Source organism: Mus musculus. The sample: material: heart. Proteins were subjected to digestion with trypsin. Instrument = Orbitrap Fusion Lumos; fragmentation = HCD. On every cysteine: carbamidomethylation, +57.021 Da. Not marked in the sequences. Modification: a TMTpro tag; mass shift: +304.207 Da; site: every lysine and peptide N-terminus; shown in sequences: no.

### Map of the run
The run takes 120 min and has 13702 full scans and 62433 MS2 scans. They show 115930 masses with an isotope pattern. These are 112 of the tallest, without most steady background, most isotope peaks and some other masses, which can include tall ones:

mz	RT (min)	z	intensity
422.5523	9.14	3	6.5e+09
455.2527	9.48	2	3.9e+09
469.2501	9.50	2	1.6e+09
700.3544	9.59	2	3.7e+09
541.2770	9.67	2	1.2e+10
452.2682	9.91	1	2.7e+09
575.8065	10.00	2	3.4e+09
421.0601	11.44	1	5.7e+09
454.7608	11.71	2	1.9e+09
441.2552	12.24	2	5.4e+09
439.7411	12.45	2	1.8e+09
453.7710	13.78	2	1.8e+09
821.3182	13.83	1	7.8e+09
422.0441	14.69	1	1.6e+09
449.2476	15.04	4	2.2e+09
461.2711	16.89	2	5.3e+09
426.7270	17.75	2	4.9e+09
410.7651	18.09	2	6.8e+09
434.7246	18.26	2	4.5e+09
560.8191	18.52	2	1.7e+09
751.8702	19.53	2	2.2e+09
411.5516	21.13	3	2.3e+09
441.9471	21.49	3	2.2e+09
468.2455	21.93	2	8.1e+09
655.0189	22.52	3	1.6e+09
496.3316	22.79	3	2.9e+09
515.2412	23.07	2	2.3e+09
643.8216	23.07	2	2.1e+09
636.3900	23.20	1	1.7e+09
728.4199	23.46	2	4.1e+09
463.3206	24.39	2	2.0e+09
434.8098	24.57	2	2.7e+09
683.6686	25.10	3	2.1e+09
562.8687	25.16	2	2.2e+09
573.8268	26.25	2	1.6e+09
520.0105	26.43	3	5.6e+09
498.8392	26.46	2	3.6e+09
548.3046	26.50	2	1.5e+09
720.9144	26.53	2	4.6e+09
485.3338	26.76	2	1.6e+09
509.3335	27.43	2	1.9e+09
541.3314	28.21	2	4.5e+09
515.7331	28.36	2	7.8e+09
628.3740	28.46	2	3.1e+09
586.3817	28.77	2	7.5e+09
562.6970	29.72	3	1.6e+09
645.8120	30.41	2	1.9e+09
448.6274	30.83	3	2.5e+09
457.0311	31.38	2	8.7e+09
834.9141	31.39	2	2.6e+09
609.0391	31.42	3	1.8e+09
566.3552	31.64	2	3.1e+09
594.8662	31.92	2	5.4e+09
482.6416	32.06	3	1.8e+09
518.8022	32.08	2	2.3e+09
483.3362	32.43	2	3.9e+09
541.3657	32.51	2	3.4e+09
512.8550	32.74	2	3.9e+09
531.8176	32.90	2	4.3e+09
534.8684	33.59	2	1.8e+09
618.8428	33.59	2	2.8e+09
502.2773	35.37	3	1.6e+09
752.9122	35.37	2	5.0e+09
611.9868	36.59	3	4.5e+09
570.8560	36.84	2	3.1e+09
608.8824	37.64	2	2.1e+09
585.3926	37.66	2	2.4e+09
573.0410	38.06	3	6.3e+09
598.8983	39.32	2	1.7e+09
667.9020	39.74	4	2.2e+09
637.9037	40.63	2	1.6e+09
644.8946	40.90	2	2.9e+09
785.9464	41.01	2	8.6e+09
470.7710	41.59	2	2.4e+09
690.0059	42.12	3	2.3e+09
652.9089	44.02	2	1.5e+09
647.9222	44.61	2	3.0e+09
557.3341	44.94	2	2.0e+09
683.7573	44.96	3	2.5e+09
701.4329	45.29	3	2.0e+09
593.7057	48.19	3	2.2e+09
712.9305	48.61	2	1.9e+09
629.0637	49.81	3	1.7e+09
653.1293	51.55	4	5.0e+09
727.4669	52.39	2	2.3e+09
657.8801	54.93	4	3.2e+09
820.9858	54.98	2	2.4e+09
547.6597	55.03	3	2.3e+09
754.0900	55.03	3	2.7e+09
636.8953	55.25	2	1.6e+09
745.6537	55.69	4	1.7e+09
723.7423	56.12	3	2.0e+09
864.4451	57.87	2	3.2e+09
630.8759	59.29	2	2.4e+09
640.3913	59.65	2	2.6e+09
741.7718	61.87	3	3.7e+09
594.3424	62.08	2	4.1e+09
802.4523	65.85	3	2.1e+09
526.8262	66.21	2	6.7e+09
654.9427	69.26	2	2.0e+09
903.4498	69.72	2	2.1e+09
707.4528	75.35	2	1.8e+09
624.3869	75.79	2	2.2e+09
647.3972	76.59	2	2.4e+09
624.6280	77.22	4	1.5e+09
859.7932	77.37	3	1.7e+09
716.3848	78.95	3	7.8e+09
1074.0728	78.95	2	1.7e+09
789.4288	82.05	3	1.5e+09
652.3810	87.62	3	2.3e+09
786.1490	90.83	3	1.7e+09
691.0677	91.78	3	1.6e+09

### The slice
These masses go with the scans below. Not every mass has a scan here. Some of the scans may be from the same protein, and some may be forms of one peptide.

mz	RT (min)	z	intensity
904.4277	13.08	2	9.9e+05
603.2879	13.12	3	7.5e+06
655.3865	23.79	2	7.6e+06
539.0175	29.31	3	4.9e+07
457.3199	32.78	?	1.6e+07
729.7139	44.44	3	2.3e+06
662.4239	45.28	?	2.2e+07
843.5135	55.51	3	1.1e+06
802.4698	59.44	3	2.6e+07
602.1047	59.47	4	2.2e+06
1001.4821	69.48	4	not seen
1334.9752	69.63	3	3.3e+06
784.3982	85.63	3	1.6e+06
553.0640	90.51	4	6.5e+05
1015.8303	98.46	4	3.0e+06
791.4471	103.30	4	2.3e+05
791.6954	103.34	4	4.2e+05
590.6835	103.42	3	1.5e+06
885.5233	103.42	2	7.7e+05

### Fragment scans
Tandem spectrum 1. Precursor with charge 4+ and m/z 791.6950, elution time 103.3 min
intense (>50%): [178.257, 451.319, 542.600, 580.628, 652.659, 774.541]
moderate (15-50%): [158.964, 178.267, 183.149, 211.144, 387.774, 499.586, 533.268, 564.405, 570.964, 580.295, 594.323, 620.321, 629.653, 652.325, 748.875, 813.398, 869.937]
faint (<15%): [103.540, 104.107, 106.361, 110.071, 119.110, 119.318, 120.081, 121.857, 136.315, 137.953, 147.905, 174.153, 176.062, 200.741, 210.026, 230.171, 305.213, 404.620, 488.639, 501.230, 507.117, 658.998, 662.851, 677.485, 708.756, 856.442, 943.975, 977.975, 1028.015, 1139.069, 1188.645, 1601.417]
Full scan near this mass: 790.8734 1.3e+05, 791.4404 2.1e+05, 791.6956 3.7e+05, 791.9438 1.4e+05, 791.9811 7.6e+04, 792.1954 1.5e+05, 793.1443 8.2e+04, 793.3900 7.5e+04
Peak annotations:
| m/z | ion |
|---|---|
| 451.319 | y1 |
| 564.405 | y2 |
| 677.485 | y3 |
| 774.541 | y4 |
| 387.774 | y4^2 |
| 1188.645 | y19^2 |
| 594.323 | b8^2 |
| 662.851 | b9^2 |
| 748.875 | b11^2 |
| 499.586 | b11^3 |
| 813.398 | b12^2 |
| 542.600 | b12^3 |
| 869.937 | b13^2 |
| 580.295 | b13^3 |
| 977.975 | b15-18^2 |
| 1028.015 | b16-17^2 |
| 183.149 | int(IP-28) |
| 211.144 | int(IP) |
| 110.071 | immonium H |
| 120.081 | immonium F |
| 305.213 | whole tag |
| 580.628 | b13^3 M+1 |
Candidates:
* RPQTVEGDHGDEIFSVFGIPLLK selected as M+1 | 90%
Source protein: a variant or close relative of Carboxylesterase 1C (Ces1c, P23953)

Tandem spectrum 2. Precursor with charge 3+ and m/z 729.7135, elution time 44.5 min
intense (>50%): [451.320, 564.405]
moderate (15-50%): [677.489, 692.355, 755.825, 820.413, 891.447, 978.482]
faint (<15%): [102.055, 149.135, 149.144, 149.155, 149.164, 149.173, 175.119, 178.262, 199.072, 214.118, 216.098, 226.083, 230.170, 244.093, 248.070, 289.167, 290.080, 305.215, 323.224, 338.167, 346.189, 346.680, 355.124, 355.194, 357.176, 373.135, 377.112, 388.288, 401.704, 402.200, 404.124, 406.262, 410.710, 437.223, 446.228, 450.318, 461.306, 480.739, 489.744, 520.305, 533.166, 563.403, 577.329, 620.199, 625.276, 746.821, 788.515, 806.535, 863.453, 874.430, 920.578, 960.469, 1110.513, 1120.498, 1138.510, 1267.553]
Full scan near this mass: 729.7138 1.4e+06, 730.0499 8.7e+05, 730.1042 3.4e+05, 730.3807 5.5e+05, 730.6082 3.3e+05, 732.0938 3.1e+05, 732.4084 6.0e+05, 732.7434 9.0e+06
Peak annotations:
| m/z | ion |
|---|---|
| 451.320 | y1 |
| 564.405 | y2 |
| 677.489 | y3 |
| 806.535 | y4 |
| 920.578 | y5 |
| 406.262 | b1 |
| 520.305 | b2 |
| 577.329 | b3 |
| 692.355 | b4 |
| 820.413 | b5 |
| 891.447 | b6 |
| 978.482 | b7 |
| 1138.510 | b8 |
| 1267.553 | b9 |
| 788.515 | y4-18 |
| 874.430 | b6-17 |
| 960.469 | b7-18 |
| 1120.498 | b8-18 |
| 863.453 | a6 |
| 1110.513 | a8 |
| 216.098 | int(DQ-28) |
| 244.093 | int(DQ) |
| 248.070 | int(SC) |
| 290.080 | int(CE) |
| 355.124 | int(ENE-18) |
| 357.176 | int(NEL) |
| 373.135 | int(ENE) |
| 377.112 | int(SCE) |
| 404.124 | int(CEN) |
| 533.166 | int(CENE) |
| 102.055 | immonium E |
| 305.215 | whole tag |
Candidates:
* TNGDQASCENELLK | 99%
Source protein: Insulin receptor (Insr, P15208)

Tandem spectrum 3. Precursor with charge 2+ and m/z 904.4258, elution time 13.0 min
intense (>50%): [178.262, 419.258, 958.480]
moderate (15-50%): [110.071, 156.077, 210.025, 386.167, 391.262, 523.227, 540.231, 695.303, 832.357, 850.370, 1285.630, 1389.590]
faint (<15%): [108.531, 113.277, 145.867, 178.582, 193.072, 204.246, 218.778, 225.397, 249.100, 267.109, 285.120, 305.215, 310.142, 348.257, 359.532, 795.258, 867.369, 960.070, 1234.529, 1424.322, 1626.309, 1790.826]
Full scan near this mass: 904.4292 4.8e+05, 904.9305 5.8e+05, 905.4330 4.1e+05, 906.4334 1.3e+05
Peak annotations:
| m/z | ion |
|---|---|
| 156.077 | y1 |
| 285.120 | y2 |
| 386.167 | y3 |
| 523.227 | y4 |
| 850.370 | y7 |
| 1389.590 | y12 |
| 695.303 | y12^2 |
| 419.258 | b1 |
| 958.480 | b6 |
| 1285.630 | b9 |
| 267.109 | y2-18 |
| 832.357 | y7-18 |
| 391.262 | a1 |
| 540.231 | int(PPETD) |
| 110.071 | immonium H |
| 305.215 | whole tag |
Candidates:
* NPPETDPTEHTEH | 99%
Source protein: Carboxylesterase 1C (Ces1c, P23953)

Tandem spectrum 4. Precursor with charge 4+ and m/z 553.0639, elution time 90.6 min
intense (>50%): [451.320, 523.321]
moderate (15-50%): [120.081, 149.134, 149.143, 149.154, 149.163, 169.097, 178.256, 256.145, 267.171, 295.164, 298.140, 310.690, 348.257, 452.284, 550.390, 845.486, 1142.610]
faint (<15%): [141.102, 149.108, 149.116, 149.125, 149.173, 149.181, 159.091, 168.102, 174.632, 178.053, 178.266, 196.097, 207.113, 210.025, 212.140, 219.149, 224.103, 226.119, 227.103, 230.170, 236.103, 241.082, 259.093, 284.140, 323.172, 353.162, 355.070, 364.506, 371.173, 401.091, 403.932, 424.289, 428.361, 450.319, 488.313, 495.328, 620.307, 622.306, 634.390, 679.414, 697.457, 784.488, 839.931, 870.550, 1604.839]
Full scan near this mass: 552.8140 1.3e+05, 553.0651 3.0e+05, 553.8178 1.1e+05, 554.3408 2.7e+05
Peak annotations:
| m/z | ion |
|---|---|
| 451.320 | y1 |
| 550.390 | y2 |
| 697.457 | y3 |
| 784.488 | y4 |
| 452.284 | b1 |
| 523.321 | b2 |
| 845.486 | b5 |
| 1142.610 | b8 |
| 424.289 | a1 |
| 495.328 | a2 |
| 141.102 | int(AP-28) |
| 169.097 | int(AP) |
| 226.119 | int(PQ) |
| 227.103 | int(EP) |
| 256.145 | int(PW-28) |
| 284.140 | int(PW) |
| 298.140 | int(PAE) |
| 323.172 | int(PPQ) |
| 353.162 | int(PWS-18) |
| 371.173 | int(PWS) |
| 620.307 | int(PPQPAE) |
| 120.081 | immonium F |
| 159.091 | immonium W |
Candidates:
* FAPPQPAEPWSFVK | 99%
Source protein: Carboxylesterase 1C (Ces1c, P23953) (or a close relative)

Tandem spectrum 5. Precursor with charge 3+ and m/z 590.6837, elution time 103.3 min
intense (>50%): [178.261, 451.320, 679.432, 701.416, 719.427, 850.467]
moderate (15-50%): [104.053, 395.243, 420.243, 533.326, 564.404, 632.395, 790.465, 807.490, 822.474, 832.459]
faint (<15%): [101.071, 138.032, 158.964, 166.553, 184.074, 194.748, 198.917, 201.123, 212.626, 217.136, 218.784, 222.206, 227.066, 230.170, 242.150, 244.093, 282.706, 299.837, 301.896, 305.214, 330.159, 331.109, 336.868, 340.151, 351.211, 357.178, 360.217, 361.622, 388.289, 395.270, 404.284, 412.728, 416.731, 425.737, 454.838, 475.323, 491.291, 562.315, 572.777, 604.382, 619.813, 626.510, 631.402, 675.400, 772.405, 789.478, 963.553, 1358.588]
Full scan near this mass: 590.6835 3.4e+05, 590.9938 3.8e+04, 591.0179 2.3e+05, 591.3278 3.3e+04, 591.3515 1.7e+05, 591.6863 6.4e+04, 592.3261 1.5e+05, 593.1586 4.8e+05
Peak annotations:
| m/z | ion |
|---|---|
| 451.320 | y1 |
| 564.404 | y2 |
| 282.706 | y2^2 |
| 679.432 | y3 |
| 807.490 | y4 |
| 420.243 | b1 |
| 533.326 | b2 |
| 632.395 | b3 |
| 719.427 | b4 |
| 850.467 | b5 |
| 963.553 | b6 |
| 789.478 | y4-18 |
| 790.465 | y4-17 |
| 395.243 | y4-18^2 |
| 701.416 | b4-18 |
| 832.459 | b5-18 |
| 822.474 | a5 |
| 242.150 | int(IQ) |
| 244.093 | int(QD) |
| 357.178 | int(IQD) |
| 101.071 | immonium Q |
| 104.053 | immonium M |
| 305.214 | whole tag |
Candidates:
* DLVSMIQDLK | 99%
Source protein: Receptor-type tyrosine-protein phosphatase C (Ptprc, P06800)

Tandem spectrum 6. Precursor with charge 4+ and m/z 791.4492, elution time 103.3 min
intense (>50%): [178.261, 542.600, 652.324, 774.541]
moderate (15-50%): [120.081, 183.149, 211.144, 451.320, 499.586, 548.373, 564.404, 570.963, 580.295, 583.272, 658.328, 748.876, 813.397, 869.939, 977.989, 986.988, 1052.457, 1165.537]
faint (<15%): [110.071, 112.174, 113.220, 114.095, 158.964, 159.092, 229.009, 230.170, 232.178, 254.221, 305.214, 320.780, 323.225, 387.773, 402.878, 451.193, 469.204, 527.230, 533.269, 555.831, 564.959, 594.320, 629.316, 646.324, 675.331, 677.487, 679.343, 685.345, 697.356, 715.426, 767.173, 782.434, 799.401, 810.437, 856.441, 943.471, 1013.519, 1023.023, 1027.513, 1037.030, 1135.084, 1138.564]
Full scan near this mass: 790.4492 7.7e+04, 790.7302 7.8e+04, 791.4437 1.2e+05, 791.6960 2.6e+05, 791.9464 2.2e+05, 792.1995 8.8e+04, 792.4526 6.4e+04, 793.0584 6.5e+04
Peak annotations:
| m/z | ion |
|---|---|
| 451.320 | y1 |
| 564.404 | y2 |
| 677.487 | y3 |
| 774.541 | y4 |
| 387.773 | y4^2 |
| 594.320 | b8^2 |
| 748.876 | b11^2 |
| 499.586 | b11^3 |
| 813.397 | b12^2 |
| 542.600 | b12^3 |
| 869.939 | b13^2 |
| 580.295 | b13^3 |
| 943.471 | b14^2 |
| 629.316 | b14^3 |
| 986.988 | b15^2 |
| 658.328 | b15^3 |
| 1138.564 | b18^2 |
| 977.989 | b15-18^2 |
| 1027.513 | b16-18^2 |
| 183.149 | int(IP-28) |
| 211.144 | int(IP) |
| 110.071 | immonium H |
| 120.081 | immonium F |
| 305.214 | whole tag |
Candidates:
* RPQTVEGDHGDEIFSVFGIPLLK | 90%
Source protein: a variant or close relative of Carboxylesterase 1C (Ces1c, P23953)

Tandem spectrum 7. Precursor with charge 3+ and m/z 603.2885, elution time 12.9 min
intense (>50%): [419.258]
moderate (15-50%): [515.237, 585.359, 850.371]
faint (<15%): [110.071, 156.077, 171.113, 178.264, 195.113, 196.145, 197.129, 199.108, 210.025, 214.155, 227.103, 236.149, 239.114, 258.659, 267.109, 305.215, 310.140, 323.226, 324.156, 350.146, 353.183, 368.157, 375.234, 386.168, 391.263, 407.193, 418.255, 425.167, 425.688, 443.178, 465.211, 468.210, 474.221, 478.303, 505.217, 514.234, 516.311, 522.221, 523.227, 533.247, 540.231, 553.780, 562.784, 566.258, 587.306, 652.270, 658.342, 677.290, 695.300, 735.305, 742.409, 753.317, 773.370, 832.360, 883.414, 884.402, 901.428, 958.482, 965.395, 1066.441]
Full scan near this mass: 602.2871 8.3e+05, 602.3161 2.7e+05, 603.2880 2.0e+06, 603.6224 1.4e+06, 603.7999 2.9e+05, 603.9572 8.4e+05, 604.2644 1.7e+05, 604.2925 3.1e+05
The same neutral mass as scan 3, in a different charge state and at about the same time. Recurring here: that scan's b1, b6, y1, y3, y4, y7 and y12^2.
Peak annotations:
| m/z | ion |
|---|---|
| 156.077 | y1 |
| 386.168 | y3 |
| 523.227 | y4 |
| 652.270 | y5 |
| 753.317 | y6 |
| 850.371 | y7 |
| 425.688 | y7^2 |
| 965.395 | y8 |
| 1066.441 | y9 |
| 695.300 | y12^2 |
| 419.258 | b1 |
| 516.311 | b2 |
| 742.409 | b4 |
| 958.482 | b6 |
| 267.109 | y2-18 |
| 368.157 | y3-18 |
| 505.217 | y4-18 |
| 735.305 | y6-18 |
| 832.360 | y7-18 |
| 391.263 | a1 |
| 171.113 | int(PT-28) |
| 195.113 | int(PP) |
| 199.108 | int(PT) |
| 227.103 | int(PE) |
| 239.114 | int(HT) |
| 324.156 | int(PPE) |
| 443.178 | int(PETD) |
| 465.211 | int(PTEH) |
| 540.231 | int(PPETD) |
| 566.258 | int(PTEHT) |
| 110.071 | immonium H |
| 305.215 | whole tag |
Candidates:
* NPPETDPTEHTEH | 99%
Source protein: Carboxylesterase 1C (Ces1c, P23953)

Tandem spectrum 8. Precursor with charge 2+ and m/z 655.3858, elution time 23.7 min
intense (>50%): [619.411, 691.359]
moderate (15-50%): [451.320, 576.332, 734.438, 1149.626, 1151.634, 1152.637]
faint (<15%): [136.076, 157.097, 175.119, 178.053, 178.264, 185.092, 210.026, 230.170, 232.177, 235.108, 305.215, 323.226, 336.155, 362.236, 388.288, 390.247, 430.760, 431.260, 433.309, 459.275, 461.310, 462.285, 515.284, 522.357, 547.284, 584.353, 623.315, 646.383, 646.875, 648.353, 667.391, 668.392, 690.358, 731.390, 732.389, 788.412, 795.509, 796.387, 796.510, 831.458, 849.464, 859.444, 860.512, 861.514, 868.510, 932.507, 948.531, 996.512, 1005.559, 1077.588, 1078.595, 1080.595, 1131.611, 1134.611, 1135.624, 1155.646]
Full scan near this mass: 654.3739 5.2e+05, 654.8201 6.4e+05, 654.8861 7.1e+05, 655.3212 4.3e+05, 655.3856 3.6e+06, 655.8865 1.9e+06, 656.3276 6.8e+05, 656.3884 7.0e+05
Peak annotations:
| m/z | ion |
|---|---|
| 451.320 | y1 |
| 522.357 | y2 |
| 619.411 | y3 |
| 734.438 | y4 |
| 849.464 | y5 |
| 948.531 | y6 |
| 362.236 | b1 |
| 461.310 | b2 |
| 576.332 | b3 |
| 691.359 | b4 |
| 788.412 | b5 |
| 859.444 | b6 |
| 831.458 | y5-18 |
| 433.309 | a2 |
| 646.383 | precursor-18^2 |
| 646.875 | precursor-17^2 |
| 305.215 | whole tag |
Candidates:
* GVDDPAK | 99%
Source protein: Carboxylesterase 1C (Ces1c, P23953)

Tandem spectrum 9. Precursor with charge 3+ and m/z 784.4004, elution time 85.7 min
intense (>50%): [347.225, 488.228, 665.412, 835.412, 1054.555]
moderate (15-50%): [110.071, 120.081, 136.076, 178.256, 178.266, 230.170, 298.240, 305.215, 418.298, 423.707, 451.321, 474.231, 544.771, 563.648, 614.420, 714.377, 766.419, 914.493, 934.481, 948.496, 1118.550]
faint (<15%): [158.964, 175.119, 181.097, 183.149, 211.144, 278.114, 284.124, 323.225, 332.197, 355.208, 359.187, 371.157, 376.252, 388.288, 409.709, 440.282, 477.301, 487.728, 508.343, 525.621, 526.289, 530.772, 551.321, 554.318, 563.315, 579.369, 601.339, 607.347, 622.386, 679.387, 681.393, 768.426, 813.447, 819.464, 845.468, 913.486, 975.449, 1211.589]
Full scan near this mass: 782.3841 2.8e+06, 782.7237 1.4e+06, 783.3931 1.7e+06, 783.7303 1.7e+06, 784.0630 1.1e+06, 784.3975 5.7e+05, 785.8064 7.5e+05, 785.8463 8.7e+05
Peak annotations: nothing assigned
Candidates: unassigned

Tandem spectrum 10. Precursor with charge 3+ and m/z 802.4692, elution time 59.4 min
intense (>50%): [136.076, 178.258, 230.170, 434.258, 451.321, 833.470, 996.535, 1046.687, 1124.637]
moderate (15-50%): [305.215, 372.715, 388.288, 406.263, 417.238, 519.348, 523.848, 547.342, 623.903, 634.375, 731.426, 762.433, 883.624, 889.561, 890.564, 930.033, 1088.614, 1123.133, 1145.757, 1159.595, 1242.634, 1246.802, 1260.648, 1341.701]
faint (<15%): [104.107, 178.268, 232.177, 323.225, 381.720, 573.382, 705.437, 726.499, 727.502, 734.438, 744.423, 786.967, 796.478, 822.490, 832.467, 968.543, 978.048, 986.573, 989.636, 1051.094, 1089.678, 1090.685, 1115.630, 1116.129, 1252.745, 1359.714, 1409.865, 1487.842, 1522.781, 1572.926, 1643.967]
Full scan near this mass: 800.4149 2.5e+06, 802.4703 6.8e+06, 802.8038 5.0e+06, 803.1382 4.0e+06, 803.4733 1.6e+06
Peak annotations:
| m/z | ion |
|---|---|
| 451.321 | y1 |
| 883.624 | y2 |
| 1046.687 | y3 |
| 523.848 | y3^2 |
| 1145.757 | y4 |
| 573.382 | y4^2 |
| 1246.802 | y5 |
| 623.903 | y5^2 |
| 1409.865 | y6 |
| 705.437 | y6^2 |
| 1572.926 | y7 |
| 786.967 | y7^2 |
| 1643.967 | y8 |
| 822.490 | y8^2 |
| 930.033 | y10^2 |
| 986.573 | y11^2 |
| 434.258 | b1 |
| 547.342 | b2 |
| 634.375 | b3 |
| 762.433 | b4 |
| 833.470 | b5 |
| 996.535 | b6 |
| 1159.595 | b7 |
| 1260.648 | b8 |
| 1359.714 | b9 |
| 1522.781 | b10 |
| 978.048 | b11^2 |
| 744.423 | b4-18 |
| 1242.634 | b8-18 |
| 1341.701 | b9-18 |
| 406.263 | a1 |
| 519.348 | a2 |
| 734.438 | a4 |
| 968.543 | a6 |
| 136.076 | immonium Y |
| 305.215 | whole tag |
Candidates:
* EISQAYYTVYKK | 99%
Source protein: Annexin A3 (Anxa3, O35639)

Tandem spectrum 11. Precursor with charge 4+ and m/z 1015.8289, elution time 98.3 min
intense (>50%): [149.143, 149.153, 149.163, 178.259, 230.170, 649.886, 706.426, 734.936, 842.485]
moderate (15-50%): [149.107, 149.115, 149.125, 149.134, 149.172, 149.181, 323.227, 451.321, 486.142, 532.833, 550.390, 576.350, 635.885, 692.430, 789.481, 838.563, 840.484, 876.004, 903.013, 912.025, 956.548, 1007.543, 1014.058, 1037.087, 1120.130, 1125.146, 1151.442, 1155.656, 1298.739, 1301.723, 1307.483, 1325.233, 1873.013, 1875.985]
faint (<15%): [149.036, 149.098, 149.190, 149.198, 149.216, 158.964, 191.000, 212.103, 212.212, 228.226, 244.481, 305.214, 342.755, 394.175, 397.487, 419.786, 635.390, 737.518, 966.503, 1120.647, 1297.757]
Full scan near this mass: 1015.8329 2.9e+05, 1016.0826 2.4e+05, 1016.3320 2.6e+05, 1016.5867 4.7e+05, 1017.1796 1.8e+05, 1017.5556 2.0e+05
Peak annotations:
| m/z | ion |
|---|---|
| 451.321 | y1 |
| 692.430 | y4 |
| 789.481 | y5 |
| 1297.757 | y10 |
| 842.485 | y14^2 |
| 956.548 | y16^2 |
| 1014.058 | y17^2 |
| 1120.130 | y19^2 |
| 1155.656 | y20^2 |
| 1325.233 | y24^2 |
| 737.518 | b1 |
| 838.563 | b2 |
| 419.786 | b2^2 |
| 532.833 | b4^2 |
| 576.350 | b5^2 |
| 649.886 | b6^2 |
| 706.426 | b7^2 |
| 734.936 | b8^2 |
| 840.484 | b10^2 |
| 876.004 | b11^2 |
| 903.013 | b12-17^2 |
| 212.103 | int(PN) |
| 305.214 | whole tag |
Candidates:
* KTPESFLGPNAALVDLDSLVSRPGPTPPGSK | 99%
Source protein: Epsin-1 (Epn1, Q80VP1)

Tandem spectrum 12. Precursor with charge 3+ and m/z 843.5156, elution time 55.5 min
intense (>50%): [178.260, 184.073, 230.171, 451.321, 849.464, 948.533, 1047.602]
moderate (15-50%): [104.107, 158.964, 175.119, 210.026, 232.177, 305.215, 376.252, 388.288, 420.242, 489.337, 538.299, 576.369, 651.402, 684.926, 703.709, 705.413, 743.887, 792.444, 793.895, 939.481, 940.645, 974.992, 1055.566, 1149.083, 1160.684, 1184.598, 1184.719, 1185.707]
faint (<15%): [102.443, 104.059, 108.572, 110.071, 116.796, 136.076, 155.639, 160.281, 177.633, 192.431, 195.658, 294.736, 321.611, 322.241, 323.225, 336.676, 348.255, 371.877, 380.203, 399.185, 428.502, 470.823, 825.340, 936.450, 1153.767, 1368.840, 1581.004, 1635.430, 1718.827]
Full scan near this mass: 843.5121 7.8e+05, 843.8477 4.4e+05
Peak annotations:
| m/z | ion |
|---|---|
| 451.321 | y1 |
| 940.645 | y3 |
| 470.823 | y3^2 |
| 1368.840 | y7 |
| 684.926 | y7^2 |
| 1581.004 | y9 |
| 376.252 | b1 |
| 489.337 | b2 |
| 576.369 | b3 |
| 705.413 | b4 |
| 792.444 | b5 |
| 849.464 | b6 |
| 948.533 | b7 |
| 1047.602 | b8 |
| 1160.684 | b9 |
| 348.255 | a1 |
| 305.215 | whole tag |
Candidates:
* AISESGVVINTNVGKK | 99%
Source protein: Carboxylesterase 1C (Ces1c, P23953)

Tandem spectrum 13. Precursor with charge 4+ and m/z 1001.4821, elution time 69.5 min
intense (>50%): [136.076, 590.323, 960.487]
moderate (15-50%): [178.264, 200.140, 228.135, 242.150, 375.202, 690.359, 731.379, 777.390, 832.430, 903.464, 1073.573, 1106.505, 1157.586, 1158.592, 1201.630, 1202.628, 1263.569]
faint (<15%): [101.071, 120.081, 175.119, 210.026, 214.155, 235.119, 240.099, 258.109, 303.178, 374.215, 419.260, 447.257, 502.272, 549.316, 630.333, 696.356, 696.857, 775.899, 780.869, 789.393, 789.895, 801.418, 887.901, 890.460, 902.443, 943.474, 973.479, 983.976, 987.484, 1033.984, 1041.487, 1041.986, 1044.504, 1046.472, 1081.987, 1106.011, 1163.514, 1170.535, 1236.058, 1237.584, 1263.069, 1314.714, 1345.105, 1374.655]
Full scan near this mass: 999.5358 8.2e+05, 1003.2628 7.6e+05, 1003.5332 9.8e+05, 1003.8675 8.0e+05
Peak annotations:
| m/z | ion |
|---|---|
| 175.119 | y1 |
| 303.178 | y2 |
| 374.215 | y3 |
| 502.272 | y4 |
| 630.333 | y5 |
| 731.379 | y6 |
| 832.430 | y7 |
| 903.464 | y8 |
| 960.487 | y9 |
| 1073.573 | y10 |
| 1201.630 | y11 |
| 1314.714 | y12 |
| 419.260 | b1 |
| 590.323 | b3 |
| 801.418 | b5 |
| 987.484 | b7 |
| 1044.504 | b8 |
| 1157.586 | b9 |
| 696.356 | b11^2 |
| 789.393 | b12^2 |
| 902.443 | b14^2 |
| 983.976 | b15^2 |
| 1041.487 | b16^2 |
| 1106.011 | b17^2 |
| 1263.069 | b20^2 |
| 214.155 | int(LQ-28) |
| 235.119 | int(PH) |
| 240.099 | int(EQ-18) |
| 242.150 | int(LQ) |
| 258.109 | int(EQ) |
| 101.071 | immonium Q |
| 136.076 | immonium Y |
| 696.857 | b11^2 M+1 |
| 789.895 | b12^2 M+1 |
| 1041.986 | b16^2 M+1 |
| 1106.505 | b17^2 M+1 |
| 1158.592 | b9 M+1 |
| 1202.628 | y11 M+1 |
| 1263.569 | b20^2 M+1 |
Candidates:
* NGNPNGEGLPHWPEYDEQEGYLQIGATTQQAQR selected as M+1 | 95%
Source protein: Carboxylesterase 1C (Ces1c, P23953)

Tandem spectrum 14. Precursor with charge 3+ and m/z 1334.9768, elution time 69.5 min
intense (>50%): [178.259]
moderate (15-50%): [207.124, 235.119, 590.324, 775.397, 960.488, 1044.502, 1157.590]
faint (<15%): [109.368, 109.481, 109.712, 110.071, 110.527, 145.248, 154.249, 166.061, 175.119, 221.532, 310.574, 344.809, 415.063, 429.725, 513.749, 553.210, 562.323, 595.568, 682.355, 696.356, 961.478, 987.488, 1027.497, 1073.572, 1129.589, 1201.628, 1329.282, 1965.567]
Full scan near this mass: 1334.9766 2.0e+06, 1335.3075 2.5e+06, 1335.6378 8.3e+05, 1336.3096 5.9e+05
Peak annotations:
| m/z | ion |
|---|---|
| 175.119 | y1 |
| 960.488 | y9 |
| 1073.572 | y10 |
| 1201.628 | y11 |
| 590.324 | b3 |
| 987.488 | b7 |
| 1044.502 | b8 |
| 1157.590 | b9 |
| 696.356 | b11^2 |
| 562.323 | a3 |
| 1129.589 | a9 |
| 207.124 | int(PH-28) |
| 235.119 | int(PH) |
| 110.071 | immonium H |
Candidates:
* NGNPNGEGLPHWPEYDEQEGYLQIGATTQQAQR selected as M+1 | 90%
Source protein: Carboxylesterase 1C (Ces1c, P23953)

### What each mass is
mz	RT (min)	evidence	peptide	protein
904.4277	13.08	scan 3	NPPETDPTEHTEH	Ces1c
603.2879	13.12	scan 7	NPPETDPTEHTEH	Ces1c
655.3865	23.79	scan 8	GVDDPAK	Ces1c
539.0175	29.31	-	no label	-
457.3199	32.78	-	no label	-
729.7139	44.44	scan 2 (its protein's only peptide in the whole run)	TNGDQASCENELLK	Insr (rests on one peptide)
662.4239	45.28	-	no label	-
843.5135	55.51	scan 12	AISESGVVINTNVGKK	Ces1c
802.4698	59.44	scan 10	EISQAYYTVYKK	Anxa3
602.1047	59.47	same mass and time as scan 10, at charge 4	EISQAYYTVYKK	Anxa3
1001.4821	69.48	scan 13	NGNPNGEGLPHWPEYDEQEGYLQIGATTQQAQR selected as M+1	Ces1c
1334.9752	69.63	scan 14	NGNPNGEGLPHWPEYDEQEGYLQIGATTQQAQR selected as M+1	Ces1c
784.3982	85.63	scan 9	no label	-
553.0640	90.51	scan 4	FAPPQPAEPWSFVK	Ces1c (or a close relative)
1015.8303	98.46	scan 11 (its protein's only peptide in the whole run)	KTPESFLGPNAALVDLDSLVSRPGPTPPGSK	Epn1 (rests on one peptide)
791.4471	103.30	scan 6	RPQTVEGDHGDEIFSVFGIPLLK	a variant or close relative of Ces1c
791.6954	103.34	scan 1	RPQTVEGDHGDEIFSVFGIPLLK selected as M+1	a variant or close relative of Ces1c
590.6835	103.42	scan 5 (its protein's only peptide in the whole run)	DLVSMIQDLK	Ptprc (rests on one peptide)
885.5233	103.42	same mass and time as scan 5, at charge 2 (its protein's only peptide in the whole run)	DLVSMIQDLK	Ptprc (rests on one peptide)

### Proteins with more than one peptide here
- Scans 1, 3, 4, 6, 7, 8, 12, 13 and 14: 6 peptides of Carboxylesterase 1C (Ces1c, P23953) or of its close relatives.